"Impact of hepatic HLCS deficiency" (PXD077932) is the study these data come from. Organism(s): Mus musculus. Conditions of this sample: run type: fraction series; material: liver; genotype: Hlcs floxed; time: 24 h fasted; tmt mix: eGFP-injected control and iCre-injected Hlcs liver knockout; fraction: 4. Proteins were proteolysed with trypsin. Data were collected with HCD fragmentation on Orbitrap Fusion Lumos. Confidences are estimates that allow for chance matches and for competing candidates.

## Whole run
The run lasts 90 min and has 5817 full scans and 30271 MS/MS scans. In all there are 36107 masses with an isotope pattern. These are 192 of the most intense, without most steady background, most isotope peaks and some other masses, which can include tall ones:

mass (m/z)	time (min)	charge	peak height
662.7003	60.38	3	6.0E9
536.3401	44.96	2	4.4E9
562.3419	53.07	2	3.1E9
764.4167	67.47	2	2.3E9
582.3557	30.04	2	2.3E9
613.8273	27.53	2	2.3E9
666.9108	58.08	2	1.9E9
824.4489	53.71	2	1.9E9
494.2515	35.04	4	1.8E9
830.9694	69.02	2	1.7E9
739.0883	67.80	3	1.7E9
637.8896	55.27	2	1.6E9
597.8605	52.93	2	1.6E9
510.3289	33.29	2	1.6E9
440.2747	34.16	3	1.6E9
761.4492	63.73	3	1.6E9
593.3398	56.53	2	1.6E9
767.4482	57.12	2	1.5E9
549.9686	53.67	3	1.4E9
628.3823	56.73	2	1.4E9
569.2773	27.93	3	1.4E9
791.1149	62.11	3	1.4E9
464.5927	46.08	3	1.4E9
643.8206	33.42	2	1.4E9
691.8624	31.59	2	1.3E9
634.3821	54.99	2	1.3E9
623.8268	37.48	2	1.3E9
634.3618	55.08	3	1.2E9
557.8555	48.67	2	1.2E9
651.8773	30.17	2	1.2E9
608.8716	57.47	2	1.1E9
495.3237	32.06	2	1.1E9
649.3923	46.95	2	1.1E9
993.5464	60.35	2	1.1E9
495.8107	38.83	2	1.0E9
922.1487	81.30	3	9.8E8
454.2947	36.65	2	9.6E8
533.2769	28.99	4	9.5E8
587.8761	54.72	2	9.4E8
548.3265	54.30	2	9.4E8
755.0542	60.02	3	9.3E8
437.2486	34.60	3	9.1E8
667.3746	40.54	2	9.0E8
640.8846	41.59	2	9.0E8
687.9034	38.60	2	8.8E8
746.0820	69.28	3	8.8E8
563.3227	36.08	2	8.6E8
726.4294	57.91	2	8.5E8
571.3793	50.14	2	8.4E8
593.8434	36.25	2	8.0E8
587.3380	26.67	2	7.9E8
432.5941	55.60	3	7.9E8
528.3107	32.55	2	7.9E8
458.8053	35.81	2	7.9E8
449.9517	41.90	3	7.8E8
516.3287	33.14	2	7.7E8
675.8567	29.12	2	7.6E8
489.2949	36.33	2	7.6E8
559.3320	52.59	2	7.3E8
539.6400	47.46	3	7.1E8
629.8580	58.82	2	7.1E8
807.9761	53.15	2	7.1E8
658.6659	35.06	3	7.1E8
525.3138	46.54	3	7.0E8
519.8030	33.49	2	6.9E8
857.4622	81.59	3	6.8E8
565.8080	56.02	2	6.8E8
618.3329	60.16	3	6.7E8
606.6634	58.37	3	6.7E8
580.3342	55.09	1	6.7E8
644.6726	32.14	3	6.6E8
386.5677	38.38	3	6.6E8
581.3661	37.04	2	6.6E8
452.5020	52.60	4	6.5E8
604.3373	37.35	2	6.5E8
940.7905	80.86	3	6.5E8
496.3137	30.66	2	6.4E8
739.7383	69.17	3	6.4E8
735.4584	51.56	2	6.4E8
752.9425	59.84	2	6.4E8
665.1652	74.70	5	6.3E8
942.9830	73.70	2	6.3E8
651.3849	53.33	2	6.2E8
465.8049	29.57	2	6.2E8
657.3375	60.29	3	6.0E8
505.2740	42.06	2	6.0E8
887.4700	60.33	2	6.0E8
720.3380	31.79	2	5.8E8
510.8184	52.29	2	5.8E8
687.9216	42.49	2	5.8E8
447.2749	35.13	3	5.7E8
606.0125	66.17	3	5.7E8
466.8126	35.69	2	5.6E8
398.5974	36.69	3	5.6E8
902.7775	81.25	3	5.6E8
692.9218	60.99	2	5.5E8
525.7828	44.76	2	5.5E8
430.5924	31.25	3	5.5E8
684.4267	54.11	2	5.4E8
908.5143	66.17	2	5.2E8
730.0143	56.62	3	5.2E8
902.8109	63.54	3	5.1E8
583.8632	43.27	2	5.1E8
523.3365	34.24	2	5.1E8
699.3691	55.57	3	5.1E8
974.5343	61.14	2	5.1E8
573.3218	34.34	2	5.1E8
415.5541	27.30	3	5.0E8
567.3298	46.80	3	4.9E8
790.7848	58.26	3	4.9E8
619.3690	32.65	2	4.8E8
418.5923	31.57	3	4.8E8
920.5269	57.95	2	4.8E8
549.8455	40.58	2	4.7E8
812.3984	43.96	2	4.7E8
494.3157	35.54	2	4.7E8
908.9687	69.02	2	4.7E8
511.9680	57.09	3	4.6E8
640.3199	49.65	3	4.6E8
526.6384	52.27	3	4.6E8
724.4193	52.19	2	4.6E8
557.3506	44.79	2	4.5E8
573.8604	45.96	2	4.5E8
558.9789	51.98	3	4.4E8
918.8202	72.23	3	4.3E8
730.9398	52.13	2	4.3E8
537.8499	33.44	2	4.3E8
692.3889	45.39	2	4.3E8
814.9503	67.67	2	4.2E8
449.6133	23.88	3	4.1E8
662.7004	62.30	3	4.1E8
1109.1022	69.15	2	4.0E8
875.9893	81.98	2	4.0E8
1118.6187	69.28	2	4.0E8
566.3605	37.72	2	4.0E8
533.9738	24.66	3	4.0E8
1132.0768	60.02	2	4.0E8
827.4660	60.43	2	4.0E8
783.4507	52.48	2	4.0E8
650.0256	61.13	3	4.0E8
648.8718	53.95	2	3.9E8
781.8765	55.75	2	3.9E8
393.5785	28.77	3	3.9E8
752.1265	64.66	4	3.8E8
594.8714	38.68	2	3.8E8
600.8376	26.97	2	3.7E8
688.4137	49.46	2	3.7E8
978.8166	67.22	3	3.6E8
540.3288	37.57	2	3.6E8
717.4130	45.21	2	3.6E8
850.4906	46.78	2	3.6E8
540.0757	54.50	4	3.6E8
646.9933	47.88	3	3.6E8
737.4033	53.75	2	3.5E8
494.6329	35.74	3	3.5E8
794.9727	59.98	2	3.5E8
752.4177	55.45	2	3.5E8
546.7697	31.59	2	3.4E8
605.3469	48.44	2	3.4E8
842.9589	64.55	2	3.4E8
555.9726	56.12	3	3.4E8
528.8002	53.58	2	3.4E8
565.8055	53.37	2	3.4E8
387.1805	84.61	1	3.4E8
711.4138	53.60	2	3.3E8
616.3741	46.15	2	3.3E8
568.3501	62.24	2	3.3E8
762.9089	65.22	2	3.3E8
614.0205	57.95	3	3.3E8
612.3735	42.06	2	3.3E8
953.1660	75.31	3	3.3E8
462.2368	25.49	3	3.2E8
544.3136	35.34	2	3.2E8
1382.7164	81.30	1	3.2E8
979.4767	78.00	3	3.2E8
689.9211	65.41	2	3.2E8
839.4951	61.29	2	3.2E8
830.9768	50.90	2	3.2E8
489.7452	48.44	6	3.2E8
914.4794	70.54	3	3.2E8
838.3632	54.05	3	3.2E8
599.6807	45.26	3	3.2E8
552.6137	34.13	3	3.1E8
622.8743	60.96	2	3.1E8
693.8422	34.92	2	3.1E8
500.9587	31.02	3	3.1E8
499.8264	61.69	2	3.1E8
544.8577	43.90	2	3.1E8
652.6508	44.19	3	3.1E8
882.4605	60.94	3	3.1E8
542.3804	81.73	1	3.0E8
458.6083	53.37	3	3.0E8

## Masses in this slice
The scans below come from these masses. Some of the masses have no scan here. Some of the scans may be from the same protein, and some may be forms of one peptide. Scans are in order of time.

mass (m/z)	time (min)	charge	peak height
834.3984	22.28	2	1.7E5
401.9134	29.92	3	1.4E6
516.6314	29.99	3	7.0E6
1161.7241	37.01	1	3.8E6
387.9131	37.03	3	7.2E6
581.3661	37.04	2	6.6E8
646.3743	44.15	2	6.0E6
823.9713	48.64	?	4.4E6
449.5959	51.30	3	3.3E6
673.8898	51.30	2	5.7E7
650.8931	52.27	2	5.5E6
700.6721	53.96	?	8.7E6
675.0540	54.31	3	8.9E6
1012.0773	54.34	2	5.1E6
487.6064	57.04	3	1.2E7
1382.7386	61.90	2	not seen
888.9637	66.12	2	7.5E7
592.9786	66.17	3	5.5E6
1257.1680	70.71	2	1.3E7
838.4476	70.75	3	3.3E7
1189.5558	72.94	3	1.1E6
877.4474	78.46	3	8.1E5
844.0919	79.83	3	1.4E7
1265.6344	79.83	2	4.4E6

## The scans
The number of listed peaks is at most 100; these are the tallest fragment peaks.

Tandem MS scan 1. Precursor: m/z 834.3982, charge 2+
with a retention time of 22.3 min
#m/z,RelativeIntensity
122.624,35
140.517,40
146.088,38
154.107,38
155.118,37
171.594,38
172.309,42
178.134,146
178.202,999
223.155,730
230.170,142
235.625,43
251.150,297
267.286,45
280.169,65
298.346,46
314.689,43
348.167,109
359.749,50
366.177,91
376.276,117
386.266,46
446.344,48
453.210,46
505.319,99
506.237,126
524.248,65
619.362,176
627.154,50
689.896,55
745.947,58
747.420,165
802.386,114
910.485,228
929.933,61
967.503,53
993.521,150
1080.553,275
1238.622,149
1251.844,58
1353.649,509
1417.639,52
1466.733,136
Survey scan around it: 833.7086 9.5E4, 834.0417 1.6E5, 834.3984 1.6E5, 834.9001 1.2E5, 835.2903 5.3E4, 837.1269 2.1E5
Identified fragments: 376.276 (y1 +K[TMT6plex]), 505.319 (y2 +E), 619.362 (y3 +N), 747.420 (y4 +Q), 910.485 (y5 +Y), 1417.639 (y10), 251.150 (b2 +HI), 366.177 (b3 +D), 453.210 (b4 +S), 524.248 (b5 +A), 993.521 (y6-64), 1080.553 (y7-64), 1238.622 (y9-64), 1353.649 (y10-64), 1466.733 (y11-64), 348.167 (b3-18), 506.237 (b5-18), 223.155 (a2), 230.170 (tag ion)
Top candidate: HIDSASM[Oxidation]YQNEK[TMT6plex], 0.99
Protein: Estradiol 17 beta-dehydrogenase 5 (Akr1c6, P70694)

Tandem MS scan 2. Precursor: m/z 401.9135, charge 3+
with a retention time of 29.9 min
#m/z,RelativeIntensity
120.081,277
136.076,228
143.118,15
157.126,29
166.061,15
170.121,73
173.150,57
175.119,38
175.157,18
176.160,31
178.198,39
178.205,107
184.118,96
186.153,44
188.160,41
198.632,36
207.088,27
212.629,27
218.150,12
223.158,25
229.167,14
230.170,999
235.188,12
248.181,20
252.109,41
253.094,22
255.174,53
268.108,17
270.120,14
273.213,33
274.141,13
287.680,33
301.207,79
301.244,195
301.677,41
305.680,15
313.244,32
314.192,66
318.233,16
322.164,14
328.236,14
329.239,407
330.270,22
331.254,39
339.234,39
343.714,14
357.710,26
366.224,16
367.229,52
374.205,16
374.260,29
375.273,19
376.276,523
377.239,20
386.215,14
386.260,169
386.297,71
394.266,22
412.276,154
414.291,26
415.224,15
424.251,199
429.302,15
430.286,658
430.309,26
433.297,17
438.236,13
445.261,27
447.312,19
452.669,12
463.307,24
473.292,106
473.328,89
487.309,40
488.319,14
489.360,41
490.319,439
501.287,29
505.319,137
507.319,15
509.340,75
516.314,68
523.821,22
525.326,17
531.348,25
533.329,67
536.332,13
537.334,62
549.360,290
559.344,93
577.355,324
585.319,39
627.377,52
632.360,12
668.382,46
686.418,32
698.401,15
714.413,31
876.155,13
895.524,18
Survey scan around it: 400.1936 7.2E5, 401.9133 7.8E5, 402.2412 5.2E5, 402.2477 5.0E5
Identified fragments: 376.276 (y1 +K[TMT6plex]), 433.297 (y2 +G), 577.355 (y4 +SG), 490.319 (b2 +[TMT6plex]-LF), 627.377 (b3 +H), 314.192 (b3(2+)), 714.413 (b4 +S), 357.710 (b4(2+)), 386.215 (b5(2+) +G), 473.292 (y3-17), 559.344 (y4-18), 686.418 (a4), 120.081 (immonium F), 230.170 (tag ion)
Top candidate: [TMT6plex]-LFHSGGK[TMT6plex], 0.85
Protein: Platelet-activating factor acetylhydrolase IB subunit beta (Pafah1b1, P63005)

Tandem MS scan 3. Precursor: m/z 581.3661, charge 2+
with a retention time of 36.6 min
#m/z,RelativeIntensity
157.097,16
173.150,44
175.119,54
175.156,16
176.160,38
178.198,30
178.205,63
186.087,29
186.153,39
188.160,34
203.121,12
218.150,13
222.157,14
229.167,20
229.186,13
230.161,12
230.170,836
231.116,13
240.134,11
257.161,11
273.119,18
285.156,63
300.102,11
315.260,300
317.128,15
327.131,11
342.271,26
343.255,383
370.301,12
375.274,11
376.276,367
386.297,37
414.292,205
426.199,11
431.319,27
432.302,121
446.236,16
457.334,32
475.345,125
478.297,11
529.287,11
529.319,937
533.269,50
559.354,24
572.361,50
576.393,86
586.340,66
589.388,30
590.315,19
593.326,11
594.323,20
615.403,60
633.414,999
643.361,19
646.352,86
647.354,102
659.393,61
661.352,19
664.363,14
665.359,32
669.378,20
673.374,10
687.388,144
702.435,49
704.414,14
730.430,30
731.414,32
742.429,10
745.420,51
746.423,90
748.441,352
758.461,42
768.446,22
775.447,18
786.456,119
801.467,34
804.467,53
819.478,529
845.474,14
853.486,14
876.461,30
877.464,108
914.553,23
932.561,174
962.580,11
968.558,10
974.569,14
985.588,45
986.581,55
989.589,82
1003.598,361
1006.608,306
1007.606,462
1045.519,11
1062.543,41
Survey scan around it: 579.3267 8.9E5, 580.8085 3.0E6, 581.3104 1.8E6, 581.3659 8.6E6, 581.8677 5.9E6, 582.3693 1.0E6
Identified fragments: 376.276 (y1 +K[TMT6plex]), 475.345 (y2 +V), 576.393 (y3 +T), 633.414 (y4 +G), 748.441 (y5 +D), 819.478 (y6 +A), 343.255 (b1 +[TMT6plex]-I), 414.292 (b2 +A), 529.319 (b3 +D), 586.340 (b4 +G), 687.388 (b5 +T), 786.456 (b6 +V), 457.334 (y2-18), 615.403 (y4-18), 730.430 (y5-18), 731.414 (y5-17), 801.467 (y6-18), 669.378 (b5-18), 768.446 (b6-18), 315.260 (a1), 386.297 (a2), 659.393 (a5), 758.461 (a6), 572.361 (precursor-18(2+)), 230.170 (tag ion)
Top candidate: [TMT6plex]-IADGTVK[TMT6plex], 0.99
Protein: Estradiol 17 beta-dehydrogenase 5 (Akr1c6, P70694)

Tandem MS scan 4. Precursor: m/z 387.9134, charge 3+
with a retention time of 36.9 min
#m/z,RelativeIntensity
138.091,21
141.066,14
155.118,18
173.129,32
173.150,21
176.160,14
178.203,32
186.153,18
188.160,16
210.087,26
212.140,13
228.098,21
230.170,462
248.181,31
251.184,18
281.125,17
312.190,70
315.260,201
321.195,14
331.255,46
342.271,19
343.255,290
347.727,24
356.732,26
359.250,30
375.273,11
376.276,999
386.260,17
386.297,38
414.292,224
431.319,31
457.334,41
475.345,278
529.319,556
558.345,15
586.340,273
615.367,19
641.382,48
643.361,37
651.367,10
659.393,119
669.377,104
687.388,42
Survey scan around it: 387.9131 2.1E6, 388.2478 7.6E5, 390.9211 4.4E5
The same neutral mass as scan 3, in a different charge state and at about the same time. Shared peaks include scan 3's b1, b2, b3, b4, b5, y1 and y2.
Identified fragments: 376.276 (y1 +K[TMT6plex]), 475.345 (y2 +V), 343.255 (b1 +[TMT6plex]-I), 414.292 (b2 +A), 529.319 (b3 +D), 586.340 (b4 +G), 687.388 (b5 +T), 359.250 (y1-17), 457.334 (y2-18), 669.377 (b5-18), 315.260 (a1), 386.297 (a2), 558.345 (a4), 659.393 (a5), 230.170 (tag ion)
Top candidate: [TMT6plex]-IADGTVK[TMT6plex], 0.99
Protein: Estradiol 17 beta-dehydrogenase 5 (Akr1c6, P70694)

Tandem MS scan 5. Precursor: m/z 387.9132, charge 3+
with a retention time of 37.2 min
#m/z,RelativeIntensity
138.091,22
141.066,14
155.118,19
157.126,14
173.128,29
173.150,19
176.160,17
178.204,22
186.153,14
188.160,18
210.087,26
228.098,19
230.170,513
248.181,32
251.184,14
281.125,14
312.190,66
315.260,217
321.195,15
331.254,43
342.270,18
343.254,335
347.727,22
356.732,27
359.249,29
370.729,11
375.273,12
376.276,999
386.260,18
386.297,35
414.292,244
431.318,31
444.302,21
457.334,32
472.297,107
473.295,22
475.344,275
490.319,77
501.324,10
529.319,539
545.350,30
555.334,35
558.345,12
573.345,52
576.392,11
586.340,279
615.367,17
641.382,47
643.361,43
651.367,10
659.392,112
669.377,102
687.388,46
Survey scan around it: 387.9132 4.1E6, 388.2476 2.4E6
Same neutral mass as scan 3, at another charge. Shared peaks include that scan's b1, b2, b3, b4, b5, y1, y2 and y3.
Identified fragments: 376.276 (y1 +K[TMT6plex]), 475.344 (y2 +V), 576.392 (y3 +T), 343.254 (b1 +[TMT6plex]-I), 414.292 (b2 +A), 529.319 (b3 +D), 586.340 (b4 +G), 687.388 (b5 +T), 359.249 (y1-17), 457.334 (y2-18), 669.377 (b5-18), 315.260 (a1), 386.297 (a2), 501.324 (a3), 558.345 (a4), 659.392 (a5), 230.170 (tag ion)
Top candidate: [TMT6plex]-IADGTVK[TMT6plex], 0.99
Protein: Estradiol 17 beta-dehydrogenase 5 (Akr1c6, P70694)

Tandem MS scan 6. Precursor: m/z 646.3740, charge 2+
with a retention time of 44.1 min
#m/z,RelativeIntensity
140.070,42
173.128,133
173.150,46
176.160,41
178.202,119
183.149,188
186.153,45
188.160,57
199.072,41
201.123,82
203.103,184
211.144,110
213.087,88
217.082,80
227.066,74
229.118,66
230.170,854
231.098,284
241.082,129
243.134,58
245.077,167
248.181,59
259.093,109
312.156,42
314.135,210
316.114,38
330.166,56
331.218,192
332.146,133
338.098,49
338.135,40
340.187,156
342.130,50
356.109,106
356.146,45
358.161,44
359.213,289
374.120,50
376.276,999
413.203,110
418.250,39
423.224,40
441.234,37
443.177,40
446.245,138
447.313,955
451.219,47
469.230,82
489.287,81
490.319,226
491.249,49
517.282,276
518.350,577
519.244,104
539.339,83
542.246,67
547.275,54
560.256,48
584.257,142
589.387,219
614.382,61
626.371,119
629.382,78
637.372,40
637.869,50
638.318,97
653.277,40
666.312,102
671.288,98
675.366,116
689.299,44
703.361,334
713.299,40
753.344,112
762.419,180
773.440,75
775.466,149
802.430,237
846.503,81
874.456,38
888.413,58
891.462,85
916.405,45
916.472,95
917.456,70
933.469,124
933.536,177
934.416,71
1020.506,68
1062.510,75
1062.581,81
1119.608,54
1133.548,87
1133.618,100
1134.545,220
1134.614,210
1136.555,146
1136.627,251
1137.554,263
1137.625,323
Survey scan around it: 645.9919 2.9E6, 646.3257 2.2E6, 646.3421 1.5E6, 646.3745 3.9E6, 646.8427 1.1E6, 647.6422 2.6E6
Identified fragments: 376.276 (y1 +K[TMT6plex]), 490.319 (y2 +N), 589.387 (y3 +V), 775.466 (y4 +W), 846.503 (y5 +A), 933.536 (y6 +S), 359.213 (b1 +[TMT6plex]-E), 446.245 (b2 +S), 517.282 (b3 +A), 703.361 (b4 +W), 802.430 (b5 +V), 916.472 (b6 +N), 331.218 (a1), 418.250 (a2), 489.287 (a3), 675.366 (a4), 637.372 (precursor-18(2+)), 230.170 (tag ion), 637.869 (precursor-18(2+) isotope)
Top candidate: [TMT6plex]-ESAWVNK[TMT6plex], 0.99
Protein: Cationic amino acid transporter 2 (Slc7a2, P18581)

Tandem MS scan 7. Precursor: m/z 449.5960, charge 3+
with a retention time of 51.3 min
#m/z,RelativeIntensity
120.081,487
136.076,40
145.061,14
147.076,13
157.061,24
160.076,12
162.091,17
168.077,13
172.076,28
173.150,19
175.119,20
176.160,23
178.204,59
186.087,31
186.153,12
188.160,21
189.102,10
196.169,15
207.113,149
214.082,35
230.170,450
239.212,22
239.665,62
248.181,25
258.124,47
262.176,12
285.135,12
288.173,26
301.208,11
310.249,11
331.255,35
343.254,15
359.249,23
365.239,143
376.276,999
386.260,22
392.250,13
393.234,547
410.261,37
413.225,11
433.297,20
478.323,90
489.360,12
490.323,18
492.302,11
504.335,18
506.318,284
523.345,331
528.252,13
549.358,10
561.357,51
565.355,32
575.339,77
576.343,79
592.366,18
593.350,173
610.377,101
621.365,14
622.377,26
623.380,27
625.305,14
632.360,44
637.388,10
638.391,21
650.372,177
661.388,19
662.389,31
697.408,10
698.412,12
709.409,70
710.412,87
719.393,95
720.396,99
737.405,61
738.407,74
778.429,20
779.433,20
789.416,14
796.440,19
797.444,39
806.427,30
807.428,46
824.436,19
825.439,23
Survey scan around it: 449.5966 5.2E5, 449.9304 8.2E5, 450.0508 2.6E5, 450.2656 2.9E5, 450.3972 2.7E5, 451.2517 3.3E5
Identified fragments: 376.276 (y1 +K[TMT6plex]), 523.345 (y2 +F), 262.176 (y2(2+)), 610.377 (y3 +S), 697.408 (y4 +S), 393.234 (b1 +[TMT6plex]-Y), 506.318 (b2 +I), 593.350 (b3 +S), 650.372 (b4 +G), 737.405 (b5 +S), 824.436 (b6 +S), 359.249 (y1-17), 592.366 (y3-18), 575.339 (b3-18), 632.360 (b4-18), 719.393 (b5-18), 806.427 (b6-18), 365.239 (a1), 478.323 (a2), 565.355 (a3), 622.377 (a4), 709.409 (a5), 796.440 (a6), 145.061 (int. SG), 120.081 (immonium F), 136.076 (immonium Y), 230.170 (tag ion)
Top candidate: [TMT6plex]-YISGSSFK[TMT6plex], 0.99
Protein: Estradiol 17 beta-dehydrogenase 5 (Akr1c6, P70694)

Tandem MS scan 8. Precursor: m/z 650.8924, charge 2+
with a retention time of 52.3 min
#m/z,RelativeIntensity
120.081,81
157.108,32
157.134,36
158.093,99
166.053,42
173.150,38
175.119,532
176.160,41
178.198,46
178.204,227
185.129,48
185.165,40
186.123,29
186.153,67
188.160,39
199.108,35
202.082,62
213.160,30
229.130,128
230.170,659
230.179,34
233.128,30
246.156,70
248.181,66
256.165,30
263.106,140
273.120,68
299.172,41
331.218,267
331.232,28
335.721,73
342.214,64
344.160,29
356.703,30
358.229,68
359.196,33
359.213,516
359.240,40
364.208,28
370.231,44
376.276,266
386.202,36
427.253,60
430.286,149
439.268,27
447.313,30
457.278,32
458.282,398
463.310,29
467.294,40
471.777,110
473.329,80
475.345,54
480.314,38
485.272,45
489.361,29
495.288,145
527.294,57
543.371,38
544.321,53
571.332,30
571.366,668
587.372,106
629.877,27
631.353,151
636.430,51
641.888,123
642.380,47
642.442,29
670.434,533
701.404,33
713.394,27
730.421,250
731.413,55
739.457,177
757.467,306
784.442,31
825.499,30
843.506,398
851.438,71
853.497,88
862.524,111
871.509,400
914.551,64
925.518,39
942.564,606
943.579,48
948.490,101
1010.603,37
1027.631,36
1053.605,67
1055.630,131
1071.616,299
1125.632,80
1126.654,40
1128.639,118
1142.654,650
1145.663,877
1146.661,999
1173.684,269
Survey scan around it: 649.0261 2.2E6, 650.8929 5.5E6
Identified fragments: 175.119 (y1 +R), 246.156 (y2 +A), 359.240 (y3 +L), 544.321 (y5 +NA), 631.353 (y6 +S), 730.421 (y7 +V), 843.506 (y8 +L), 359.213 (b1 +[TMT6plex]-E), 458.282 (b2 +V), 571.366 (b3 +L), 670.434 (b4 +V), 757.467 (b5 +S), 871.509 (b6 +N), 1055.630 (b8 +AL), 157.108 (y1-18), 158.093 (y1-17), 229.130 (y2-17), 342.214 (y3-17), 527.294 (y5-17), 713.394 (y7-17), 825.499 (y8-18), 739.457 (b5-18), 853.497 (b6-18), 925.518 (b7-17), 331.218 (a1), 430.286 (a2), 543.371 (a3), 642.442 (a4), 1027.631 (a8), 641.888 (precursor-18(2+)), 642.380 (precursor-17(2+)), 157.134 (int. AL-28), 185.129 (int. AL), 185.165 (int. VL-28), 202.082 (int. SN), 213.160 (int. VL), 256.165 (int. ALA), 273.120 (int. SNA), 299.172 (int. NAL), 386.202 (int. SNAL), 230.170 (tag ion)
Top candidate: [TMT6plex]-EVLVSNALAR, 0.99
Protein: Lysosomal alpha-mannosidase (Man2b1, O09159)

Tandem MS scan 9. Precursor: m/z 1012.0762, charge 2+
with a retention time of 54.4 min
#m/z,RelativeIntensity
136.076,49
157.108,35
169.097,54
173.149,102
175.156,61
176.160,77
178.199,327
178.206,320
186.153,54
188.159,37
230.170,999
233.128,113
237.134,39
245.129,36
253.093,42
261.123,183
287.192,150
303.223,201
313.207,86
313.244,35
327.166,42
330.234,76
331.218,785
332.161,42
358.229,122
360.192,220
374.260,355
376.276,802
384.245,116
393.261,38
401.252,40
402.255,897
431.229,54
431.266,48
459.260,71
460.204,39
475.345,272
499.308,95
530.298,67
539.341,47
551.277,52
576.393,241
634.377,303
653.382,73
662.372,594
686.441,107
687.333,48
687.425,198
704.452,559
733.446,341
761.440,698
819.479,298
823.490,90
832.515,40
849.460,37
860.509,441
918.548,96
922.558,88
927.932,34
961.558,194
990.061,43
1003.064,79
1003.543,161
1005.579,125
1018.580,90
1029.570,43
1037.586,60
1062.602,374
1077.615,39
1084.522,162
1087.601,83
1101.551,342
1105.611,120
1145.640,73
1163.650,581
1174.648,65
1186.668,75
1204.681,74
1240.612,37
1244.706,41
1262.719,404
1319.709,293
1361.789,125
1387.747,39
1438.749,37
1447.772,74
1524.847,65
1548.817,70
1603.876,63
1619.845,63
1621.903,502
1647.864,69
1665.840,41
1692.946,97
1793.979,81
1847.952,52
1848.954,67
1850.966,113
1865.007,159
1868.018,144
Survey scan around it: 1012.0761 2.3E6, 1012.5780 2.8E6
Identified fragments: 376.276 (y1 +K[TMT6plex]), 475.345 (y2 +V), 576.393 (y3 +T), 704.452 (y4 +Q), 819.479 (y5 +D), 918.548 (y6 +V), 1005.579 (y7 +S), 1062.602 (y8 +G), 1163.650 (y9 +T), 1262.719 (y10 +V), 1361.789 (y11 +V), 1524.847 (y12 +Y), 1621.903 (y13 +P), 1692.946 (y14 +A), 331.218 (b1 +[TMT6plex]-T), 402.255 (b2 +A), 499.308 (b3 +P), 662.372 (b4 +Y), 761.440 (b5 +V), 860.509 (b6 +V), 961.558 (b7 +T), 1018.580 (b8 +G), 1105.611 (b9 +S), 1204.681 (b10 +V), 1319.709 (b11 +D), 1447.772 (b12 +Q), 1548.817 (b13 +T), 686.441 (y4-18), 687.425 (y4-17), 1145.640 (y9-18), 1244.706 (y10-18), 384.245 (b2-18), 1087.601 (b9-18), 1186.668 (b10-18), 303.223 (a1), 374.260 (a2), 634.377 (a4), 733.446 (a5), 832.515 (a6), 1077.615 (a9), 169.097 (int. AP), 233.128 (int. PY-28), 261.123 (int. PY), 332.161 (int. APY), 360.192 (int. PYV), 431.229 (int. APYV), 459.260 (int. PYVV), 136.076 (immonium Y), 230.170 (tag ion)
Top candidate: [TMT6plex]-TAPYVVTGSVDQTVK[TMT6plex], 0.99
Protein: Platelet-activating factor acetylhydrolase IB subunit beta (Pafah1b1, P63005)

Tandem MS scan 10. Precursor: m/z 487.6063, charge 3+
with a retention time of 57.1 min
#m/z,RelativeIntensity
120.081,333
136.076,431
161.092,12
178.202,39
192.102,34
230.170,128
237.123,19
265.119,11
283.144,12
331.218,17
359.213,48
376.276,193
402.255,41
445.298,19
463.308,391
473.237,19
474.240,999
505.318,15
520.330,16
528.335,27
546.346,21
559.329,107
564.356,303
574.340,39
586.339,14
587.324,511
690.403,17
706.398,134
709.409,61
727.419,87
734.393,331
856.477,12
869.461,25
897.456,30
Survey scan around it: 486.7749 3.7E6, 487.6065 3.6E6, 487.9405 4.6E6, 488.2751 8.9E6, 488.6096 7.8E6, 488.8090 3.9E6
Identified fragments: 376.276 (y1 +K[TMT6plex]), 463.308 (y2 +S), 564.356 (y3 +T), 727.419 (y4 +Y), 359.213 (b1 +[TMT6plex]-E), 474.240 (b2 +D), 587.324 (b3 +I), 734.393 (b4 +F), 897.456 (b5 +Y), 445.298 (y2-18), 546.346 (y3-18), 709.409 (y4-18), 856.477 (y5-18), 331.218 (a1), 559.329 (a3), 706.398 (a4), 869.461 (a5), 237.123 (int. YT-28), 265.119 (int. YT), 120.081 (immonium F), 136.076 (immonium Y), 230.170 (tag ion)
Top candidate: [TMT6plex]-EDIFYTSK[TMT6plex], 0.99
Protein: Estradiol 17 beta-dehydrogenase 5 (Akr1c6, P70694) (or a close relative)

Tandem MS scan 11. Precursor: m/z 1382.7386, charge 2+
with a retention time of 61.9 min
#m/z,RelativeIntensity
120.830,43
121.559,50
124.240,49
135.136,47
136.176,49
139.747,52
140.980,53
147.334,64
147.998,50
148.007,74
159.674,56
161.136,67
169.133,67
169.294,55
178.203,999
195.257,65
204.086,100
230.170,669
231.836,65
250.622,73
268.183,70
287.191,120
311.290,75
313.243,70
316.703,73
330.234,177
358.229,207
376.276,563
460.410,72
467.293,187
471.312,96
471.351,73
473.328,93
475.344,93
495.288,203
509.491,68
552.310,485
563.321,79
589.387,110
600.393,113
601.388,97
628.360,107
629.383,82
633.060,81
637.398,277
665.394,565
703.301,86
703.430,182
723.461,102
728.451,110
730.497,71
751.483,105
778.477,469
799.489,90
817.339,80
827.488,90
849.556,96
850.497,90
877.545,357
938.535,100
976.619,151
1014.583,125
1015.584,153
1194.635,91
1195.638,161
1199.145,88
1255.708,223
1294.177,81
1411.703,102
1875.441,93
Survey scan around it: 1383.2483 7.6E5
Identified fragments: 376.276 (y1 +K[TMT6plex]), 475.344 (y2 +V), 589.387 (y3 +N), 703.430 (y4 +N), 850.497 (y5 +F), 1194.635 (y8 +QES), 287.191 (b1 +[TMT6plex]-G), 358.229 (b2 +A), 495.288 (b3 +H), 552.310 (b4 +G), 665.394 (b5 +I), 778.477 (b6 +I), 877.545 (b7 +V), 976.619 (b8 +V), 330.234 (a2), 467.293 (a3), 637.398 (a5), 849.556 (a7), 230.170 (tag ion), 1195.638 (y8 isotope)
Top candidate: [TMT6plex]-GAHGIIVVYDVTDQESFNNVK[TMT6plex] at M+1, 0.99
Protein: Ras-related protein Rab-1A (Rab1a, P62821)

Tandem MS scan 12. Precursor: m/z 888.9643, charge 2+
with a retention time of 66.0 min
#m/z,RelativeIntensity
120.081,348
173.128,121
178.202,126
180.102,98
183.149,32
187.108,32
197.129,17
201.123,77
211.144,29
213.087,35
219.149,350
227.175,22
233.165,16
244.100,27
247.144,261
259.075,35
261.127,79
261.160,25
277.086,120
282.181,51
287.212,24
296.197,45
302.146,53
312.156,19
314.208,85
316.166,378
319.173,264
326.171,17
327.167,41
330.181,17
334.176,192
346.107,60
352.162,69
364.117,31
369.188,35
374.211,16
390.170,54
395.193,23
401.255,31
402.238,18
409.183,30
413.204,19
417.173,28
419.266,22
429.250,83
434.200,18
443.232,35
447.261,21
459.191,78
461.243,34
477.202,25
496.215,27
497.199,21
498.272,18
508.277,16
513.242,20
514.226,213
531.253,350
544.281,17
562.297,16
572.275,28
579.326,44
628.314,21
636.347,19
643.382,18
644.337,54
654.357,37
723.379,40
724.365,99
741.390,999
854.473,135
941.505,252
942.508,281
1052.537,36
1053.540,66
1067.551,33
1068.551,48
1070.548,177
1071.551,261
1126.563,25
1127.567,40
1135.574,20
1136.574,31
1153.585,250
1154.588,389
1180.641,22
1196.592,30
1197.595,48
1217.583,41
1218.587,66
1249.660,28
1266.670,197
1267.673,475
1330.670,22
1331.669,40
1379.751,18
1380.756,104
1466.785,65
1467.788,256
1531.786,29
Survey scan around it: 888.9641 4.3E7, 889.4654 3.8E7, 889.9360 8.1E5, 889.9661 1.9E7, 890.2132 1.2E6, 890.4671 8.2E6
Identified fragments: 319.173 (y3 +RGS), 434.200 (y4 +D), 531.253 (y5 +P), 644.337 (y6 +L), 741.390 (y7 +P), 854.473 (y8 +I), 941.505 (y9 +S), 1070.548 (y10 +E), 1217.583 (y11 +M[Oxidation]), 1330.670 (y12 +L), 247.144 (b2 +FV), 334.176 (b3 +S), 447.261 (b4 +I), 302.146 (y3-17), 417.173 (y4-17), 513.242 (y5-18), 514.226 (y5-17), 723.379 (y7-18), 724.365 (y7-17), 1052.537 (y10-18), 1153.585 (y11-64), 1266.670 (y12-64), 1379.751 (y13-64), 1466.785 (y14-64), 316.166 (b3-18), 429.250 (b4-18), 643.382 (b6-64), 219.149 (a2), 419.266 (a4), 173.128 (int. SI-28), 183.149 (int. IP-28), 187.108 (int. VS), 201.123 (int. SI), 211.144 (int. IP), 213.087 (int. PD), 227.175 (int. IL), 259.075 (int. M[Oxidation]E-18), 261.127 (int. LM[Oxidation]), 277.086 (int. M[Oxidation]E), 296.197 (int. SIL-18), 314.208 (int. SIL), 326.171 (int. LPD), 346.107 (int. M[Oxidation]ES-18), 364.117 (int. M[Oxidation]ES), 369.188 (int. PDR), 374.211 (int. ILM[Oxidation]), 390.170 (int. LM[Oxidation]E), 461.243 (int. SILM[Oxidation]), 477.202 (int. LM[Oxidation]ES), 579.326 (int. PLPDR), 636.347 (int. PLPDRG), 120.081 (immonium F), 942.508 (y9 isotope)
Top candidate: FVSILM[Oxidation]ESIPLPDRGS, 0.99
Protein: Purine nucleoside phosphorylase (Pnp, P23492)

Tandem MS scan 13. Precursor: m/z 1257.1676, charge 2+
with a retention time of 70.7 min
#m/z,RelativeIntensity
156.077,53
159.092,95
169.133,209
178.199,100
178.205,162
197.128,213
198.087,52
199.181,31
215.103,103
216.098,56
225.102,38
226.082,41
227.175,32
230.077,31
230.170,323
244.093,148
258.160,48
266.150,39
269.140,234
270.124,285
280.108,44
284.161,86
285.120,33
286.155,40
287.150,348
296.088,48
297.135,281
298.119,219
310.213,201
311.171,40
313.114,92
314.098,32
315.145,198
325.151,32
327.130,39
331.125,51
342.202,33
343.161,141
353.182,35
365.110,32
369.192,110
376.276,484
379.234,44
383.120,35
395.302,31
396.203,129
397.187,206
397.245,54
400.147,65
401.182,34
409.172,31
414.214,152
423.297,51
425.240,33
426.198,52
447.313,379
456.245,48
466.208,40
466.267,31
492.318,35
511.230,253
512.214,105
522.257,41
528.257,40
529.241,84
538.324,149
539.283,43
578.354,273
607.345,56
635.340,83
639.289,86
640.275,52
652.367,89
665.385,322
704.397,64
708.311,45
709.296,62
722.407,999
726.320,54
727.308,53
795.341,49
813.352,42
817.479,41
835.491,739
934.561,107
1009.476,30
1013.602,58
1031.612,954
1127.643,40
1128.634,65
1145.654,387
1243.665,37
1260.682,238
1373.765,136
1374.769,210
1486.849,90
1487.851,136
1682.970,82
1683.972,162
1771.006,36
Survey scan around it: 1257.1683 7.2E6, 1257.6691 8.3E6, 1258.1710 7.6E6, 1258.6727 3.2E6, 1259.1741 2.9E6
Identified fragments: 376.276 (y1 +K[TMT6plex]), 447.313 (y2 +A), 578.354 (y3 +M), 665.385 (y4 +S), 722.407 (y5 +G), 835.491 (y6 +L), 934.561 (y7 +V), 1031.612 (y8 +P), 1145.654 (y9 +N), 1260.682 (y10 +D), 1373.765 (y11 +L), 1486.849 (y12 +L), 1682.970 (y14 +PV), 315.145 (b2 +QW), 414.214 (b3 +V), 529.241 (b4 +D), 704.397 (y5-18), 817.479 (y6-18), 1013.602 (y8-18), 1127.643 (y9-18), 1128.634 (y9-17), 1243.665 (y10-17), 297.135 (b2-18), 298.119 (b2-17), 396.203 (b3-18), 397.187 (b3-17), 511.230 (b4-18), 512.214 (b4-17), 639.289 (b5-18), 640.275 (b5-17), 726.320 (b6-18), 727.308 (b6-17), 813.352 (b7-18), 1009.476 (b9-18), 287.150 (a2), 169.133 (int. PV-28), 197.128 (int. PV), 198.087 (int. QS-18), 199.181 (int. LL-28), 215.103 (int. VD), 216.098 (int. QS), 227.175 (int. LL), 230.077 (int. DN), 244.093 (int. DQ), 258.160 (int. WV-28), 266.150 (int. SPV-18), 284.161 (int. SPV), 286.155 (int. WV), 310.213 (int. PVL), 311.171 (int. NPV), 313.114 (int. DQS-18), 327.130 (int. DNP), 331.125 (int. DQS), 342.202 (int. LLD), 343.161 (int. VDQ), 397.245 (int. SPVL), 401.182 (int. WVD), 423.297 (int. PVLL), 426.198 (int. DNPV), 456.245 (int. LLDN), 538.324 (int. PVLLD), 652.367 (int. PVLLDN), 159.092 (immonium W), 230.170 (tag ion), 1374.769 (y11 isotope), 1487.851 (y12 isotope), 1683.972 (y14 isotope)
Top candidate: QWVDQSSPVLLDNPVLGSMAK[TMT6plex], 0.99
Protein: Estradiol 17 beta-dehydrogenase 5 (Akr1c6, P70694)

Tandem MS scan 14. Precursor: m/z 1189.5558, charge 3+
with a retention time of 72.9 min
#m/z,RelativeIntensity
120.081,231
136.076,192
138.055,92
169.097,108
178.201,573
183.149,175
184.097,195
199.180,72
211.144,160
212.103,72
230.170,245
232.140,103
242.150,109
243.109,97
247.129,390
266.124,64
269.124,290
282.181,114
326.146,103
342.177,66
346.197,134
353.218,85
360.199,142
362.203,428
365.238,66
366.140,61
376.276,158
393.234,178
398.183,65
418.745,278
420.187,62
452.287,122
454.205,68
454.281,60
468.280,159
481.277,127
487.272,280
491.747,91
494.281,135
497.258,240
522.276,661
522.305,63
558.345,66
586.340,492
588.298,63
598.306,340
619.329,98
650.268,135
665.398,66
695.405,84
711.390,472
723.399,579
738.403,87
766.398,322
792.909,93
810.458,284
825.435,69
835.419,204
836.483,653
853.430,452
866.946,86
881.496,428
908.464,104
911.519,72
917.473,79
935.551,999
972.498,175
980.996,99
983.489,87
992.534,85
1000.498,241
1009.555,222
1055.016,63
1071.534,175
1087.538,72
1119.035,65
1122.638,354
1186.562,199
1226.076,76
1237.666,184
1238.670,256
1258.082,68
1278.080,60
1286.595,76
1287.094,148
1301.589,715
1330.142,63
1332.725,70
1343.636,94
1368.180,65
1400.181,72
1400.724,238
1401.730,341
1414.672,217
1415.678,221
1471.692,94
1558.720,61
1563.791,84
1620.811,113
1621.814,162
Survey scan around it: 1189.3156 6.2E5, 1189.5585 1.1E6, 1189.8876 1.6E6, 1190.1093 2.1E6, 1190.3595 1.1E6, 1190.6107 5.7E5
Identified fragments: 232.140 (y2 +GR), 360.199 (y3 +Q), 497.258 (y4 +H), 598.306 (y5 +T), 711.390 (y6 +L), 810.458 (y7 +V), 881.496 (y8 +A), 1009.555 (y9 +Q), 1122.638 (y10 +L), 1237.666 (y11 +D), 1400.724 (y12 +Y), 1563.791 (y13 +Y), 1620.811 (y14 +G), 393.234 (b1 +[TMT6plex]-Y), 522.276 (b2 +E), 619.329 (b3 +P), 766.398 (b4 +F), 853.430 (b5 +S), 1000.498 (b6 +F), 1071.534 (b7 +A), 1186.562 (b8 +D), 1301.589 (b9 +D), 1414.672 (b10 +I), 1471.692 (b11 +G), 1558.720 (b12 +S), 992.534 (y9-17), 835.419 (b5-18), 365.238 (a1), 494.281 (a2), 738.403 (a4), 825.435 (a5), 972.498 (a6), 242.150 (int. LQ), 266.124 (int. HQ), 120.081 (immonium F), 136.076 (immonium Y), 230.170 (tag ion), 1238.670 (y11 isotope), 1401.730 (y12 isotope), 1415.678 (b10 isotope), 1621.814 (y14 isotope)
Top candidate: [TMT6plex]-YEPFSFADDIGSNNC[Carbamidomethyl]GYYDLQAVLTHQGR, 0.99
Protein: Ubiquitin carboxyl-terminal hydrolase 14 (Usp14, Q9JMA1)

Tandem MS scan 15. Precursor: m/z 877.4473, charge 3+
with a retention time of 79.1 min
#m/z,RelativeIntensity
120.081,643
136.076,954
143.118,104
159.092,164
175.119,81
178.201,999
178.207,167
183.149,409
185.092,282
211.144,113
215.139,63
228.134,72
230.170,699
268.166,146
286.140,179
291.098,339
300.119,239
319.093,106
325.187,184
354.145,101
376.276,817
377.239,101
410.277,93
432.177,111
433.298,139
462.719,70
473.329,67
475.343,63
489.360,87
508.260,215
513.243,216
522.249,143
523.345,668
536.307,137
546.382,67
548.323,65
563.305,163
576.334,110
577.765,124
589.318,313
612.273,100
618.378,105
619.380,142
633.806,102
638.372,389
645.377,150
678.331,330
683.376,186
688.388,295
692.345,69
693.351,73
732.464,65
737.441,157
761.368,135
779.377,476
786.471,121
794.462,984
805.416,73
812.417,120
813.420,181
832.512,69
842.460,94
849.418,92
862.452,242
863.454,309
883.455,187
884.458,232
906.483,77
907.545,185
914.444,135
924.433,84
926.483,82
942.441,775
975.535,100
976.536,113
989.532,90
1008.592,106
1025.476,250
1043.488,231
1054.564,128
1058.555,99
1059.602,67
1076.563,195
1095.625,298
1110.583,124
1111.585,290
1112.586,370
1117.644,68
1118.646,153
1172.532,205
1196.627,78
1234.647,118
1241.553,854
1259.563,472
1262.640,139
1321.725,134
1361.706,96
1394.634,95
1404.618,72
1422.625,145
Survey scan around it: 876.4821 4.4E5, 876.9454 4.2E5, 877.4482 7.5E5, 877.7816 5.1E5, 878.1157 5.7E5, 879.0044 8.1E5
Identified fragments: 376.276 (y1 +K[TMT6plex]), 523.345 (y2 +F), 638.372 (y3 +D), 737.441 (y4 +V), 794.462 (y5 +G), 907.545 (y6 +I), 1008.592 (y7 +T), 1095.625 (y8 +S), 926.483 (y14(2+)), 377.239 (b1 +[TMT6plex]-F), 563.305 (b3 +AD), 678.331 (b4 +D), 779.377 (b5 +T), 942.441 (b6 +Y), 1043.488 (b7 +T), 1172.532 (b8 +E), 1259.563 (b9 +S), 1422.625 (b10 +Y), 761.368 (b5-18), 924.433 (b6-18), 1025.476 (b7-18), 1241.553 (b9-18), 1404.618 (b10-18), 914.444 (a6), 1394.634 (a10), 215.139 (int. TI), 120.081 (immonium F), 136.076 (immonium Y), 230.170 (tag ion)
Top candidate: [TMT6plex]-FADDTYTESYISTIGVDFK[TMT6plex], 0.99
Protein: Ras-related protein Rab-1A (Rab1a, P62821) (or a close relative)

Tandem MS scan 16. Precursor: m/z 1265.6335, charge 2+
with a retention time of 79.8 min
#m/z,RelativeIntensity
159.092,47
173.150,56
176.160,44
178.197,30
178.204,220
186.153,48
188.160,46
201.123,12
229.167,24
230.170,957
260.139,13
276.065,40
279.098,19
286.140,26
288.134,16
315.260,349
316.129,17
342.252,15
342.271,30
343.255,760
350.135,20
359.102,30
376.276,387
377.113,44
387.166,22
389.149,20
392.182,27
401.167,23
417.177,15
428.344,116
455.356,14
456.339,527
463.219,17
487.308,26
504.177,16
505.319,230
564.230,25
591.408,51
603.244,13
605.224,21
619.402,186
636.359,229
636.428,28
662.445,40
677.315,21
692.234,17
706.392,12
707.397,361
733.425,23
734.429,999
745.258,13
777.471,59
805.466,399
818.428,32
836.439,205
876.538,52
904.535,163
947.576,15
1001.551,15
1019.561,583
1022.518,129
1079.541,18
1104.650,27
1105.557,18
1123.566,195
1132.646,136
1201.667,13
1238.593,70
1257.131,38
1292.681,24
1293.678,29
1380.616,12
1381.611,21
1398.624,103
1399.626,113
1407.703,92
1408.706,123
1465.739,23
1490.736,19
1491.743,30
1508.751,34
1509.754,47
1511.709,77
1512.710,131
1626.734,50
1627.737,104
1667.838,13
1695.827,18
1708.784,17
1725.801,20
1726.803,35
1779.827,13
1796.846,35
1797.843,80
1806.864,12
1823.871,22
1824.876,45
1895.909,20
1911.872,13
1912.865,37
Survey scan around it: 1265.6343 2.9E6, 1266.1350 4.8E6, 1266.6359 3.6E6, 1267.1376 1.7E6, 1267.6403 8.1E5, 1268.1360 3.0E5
Identified fragments: 376.276 (y1 +K[TMT6plex]), 505.319 (y2 +E), 636.359 (y3 +M), 707.397 (y4 +A), 836.439 (y5 +E), 1022.518 (y6 +W), 1123.566 (y7 +T), 1238.593 (y8 +D), 1398.624 (y9 +C[Carbamidomethyl]), 1511.709 (y10 +I), 1626.734 (y11 +D), 1725.801 (y12 +V), 1796.846 (y13 +A), 1911.872 (y14 +D), 343.255 (b1 +[TMT6plex]-L), 456.339 (b2 +I), 619.402 (b3 +Y), 734.429 (b4 +D), 805.466 (b5 +A), 904.535 (b6 +V), 1019.561 (b7 +D), 1132.646 (b8 +I), 1292.681 (b9 +C[Carbamidomethyl]), 1407.703 (b10 +D), 1508.751 (b11 +T), 1823.871 (b13 +WE), 487.308 (y2-18), 818.428 (y5-18), 1105.557 (y7-18), 1380.616 (y9-18), 1708.784 (y12-17), 1779.827 (y13-17), 1001.551 (b7-18), 1490.736 (b11-18), 315.260 (a1), 428.344 (a2), 591.408 (a3), 777.471 (a5), 876.538 (a6), 1104.650 (a8), 1257.131 (precursor-17(2+)), 260.139 (int. TW-28), 276.065 (int. C[Carbamidomethyl]D), 279.098 (int. YD), 286.140 (int. DAV), 288.134 (int. TW), 316.129 (int. WE), 350.135 (int. YDA), 359.102 (int. C[Carbamidomethyl]DT-18), 377.113 (int. C[Carbamidomethyl]DT), 387.166 (int. WEA), 389.149 (int. DIC[Carbamidomethyl]), 392.182 (int. IYD), 401.167 (int. DAVD), 417.177 (int. TWE), 463.219 (int. IYDA), 504.177 (int. DIC[Carbamidomethyl]D), 159.092 (immonium W), 230.170 (tag ion), 1293.678 (b9 isotope), 1399.626 (y9 isotope), 1408.706 (b10 isotope), 1491.743 (b11-18 isotope), 1509.754 (b11 isotope), 1512.710 (y10 isotope), 1726.803 (y12 isotope), 1824.876 (b13 isotope)
Top candidate: [TMT6plex]-LIYDAVDIC[Carbamidomethyl]DTWEAMEK[TMT6plex], 0.99
Protein: Estradiol 17 beta-dehydrogenase 5 (Akr1c6, P70694)

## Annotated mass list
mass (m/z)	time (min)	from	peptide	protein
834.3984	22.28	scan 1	HIDSASM[Oxidation]YQNEK[TMT6plex]	Akr1c6
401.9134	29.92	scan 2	[TMT6plex]-LFHSGGK[TMT6plex]	Pafah1b1
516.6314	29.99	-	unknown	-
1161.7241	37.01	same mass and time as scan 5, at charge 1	[TMT6plex]-IADGTVK[TMT6plex]	Akr1c6
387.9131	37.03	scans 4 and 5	[TMT6plex]-IADGTVK[TMT6plex]	Akr1c6
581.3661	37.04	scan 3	[TMT6plex]-IADGTVK[TMT6plex]	Akr1c6
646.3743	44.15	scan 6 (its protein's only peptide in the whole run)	[TMT6plex]-ESAWVNK[TMT6plex]	Slc7a2 (rests on one peptide)
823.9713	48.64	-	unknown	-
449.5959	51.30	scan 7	[TMT6plex]-YISGSSFK[TMT6plex]	Akr1c6
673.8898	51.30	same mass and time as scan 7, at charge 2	[TMT6plex]-YISGSSFK[TMT6plex]	Akr1c6
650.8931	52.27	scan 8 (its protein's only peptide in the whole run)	[TMT6plex]-EVLVSNALAR	Man2b1 (rests on one peptide)
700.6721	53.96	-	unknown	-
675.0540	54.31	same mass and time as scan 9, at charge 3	[TMT6plex]-TAPYVVTGSVDQTVK[TMT6plex]	Pafah1b1
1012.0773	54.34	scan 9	[TMT6plex]-TAPYVVTGSVDQTVK[TMT6plex]	Pafah1b1
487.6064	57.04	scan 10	[TMT6plex]-EDIFYTSK[TMT6plex]	Akr1c6 (or a close relative)
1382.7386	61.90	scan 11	[TMT6plex]-GAHGIIVVYDVTDQESFNNVK[TMT6plex] at M+1	Rab1a
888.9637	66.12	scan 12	FVSILM[Oxidation]ESIPLPDRGS	Pnp
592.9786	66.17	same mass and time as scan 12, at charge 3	FVSILM[Oxidation]ESIPLPDRGS	Pnp
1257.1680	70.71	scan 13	QWVDQSSPVLLDNPVLGSMAK[TMT6plex]	Akr1c6
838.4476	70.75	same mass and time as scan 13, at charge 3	QWVDQSSPVLLDNPVLGSMAK[TMT6plex]	Akr1c6
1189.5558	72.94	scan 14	[TMT6plex]-YEPFSFADDIGSNNC[Carbamidomethyl]GYYDLQAVLTHQGR	Usp14
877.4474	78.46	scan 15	[TMT6plex]-FADDTYTESYISTIGVDFK[TMT6plex]	Rab1a (or a close relative)
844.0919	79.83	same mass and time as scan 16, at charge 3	[TMT6plex]-LIYDAVDIC[Carbamidomethyl]DTWEAMEK[TMT6plex]	Akr1c6
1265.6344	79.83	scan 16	[TMT6plex]-LIYDAVDIC[Carbamidomethyl]DTWEAMEK[TMT6plex]	Akr1c6

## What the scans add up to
- Scans 1, 3, 4, 5, 7, 10, 13 and 16: 6 peptides of Estradiol 17 beta-dehydrogenase 5 (Akr1c6, P70694). These scans cover residues 48-59, 69-75, 77-84, 137-153, 226-246 and 305-312 of its 323 residues. 1 of the peptides could also come from a close relative.
- Scans 2 and 9: 2 peptides of Platelet-activating factor acetylhydrolase IB subunit beta (Pafah1b1, P63005). These scans cover residues 345-351 and 391-405 of its 410 residues.
- Scans 11 and 15: 2 peptides of Ras-related protein Rab-1A (Rab1a, P62821). These scans cover residues 31-49 and 83-103 of its 205 residues. 1 of the peptides could also come from a close relative.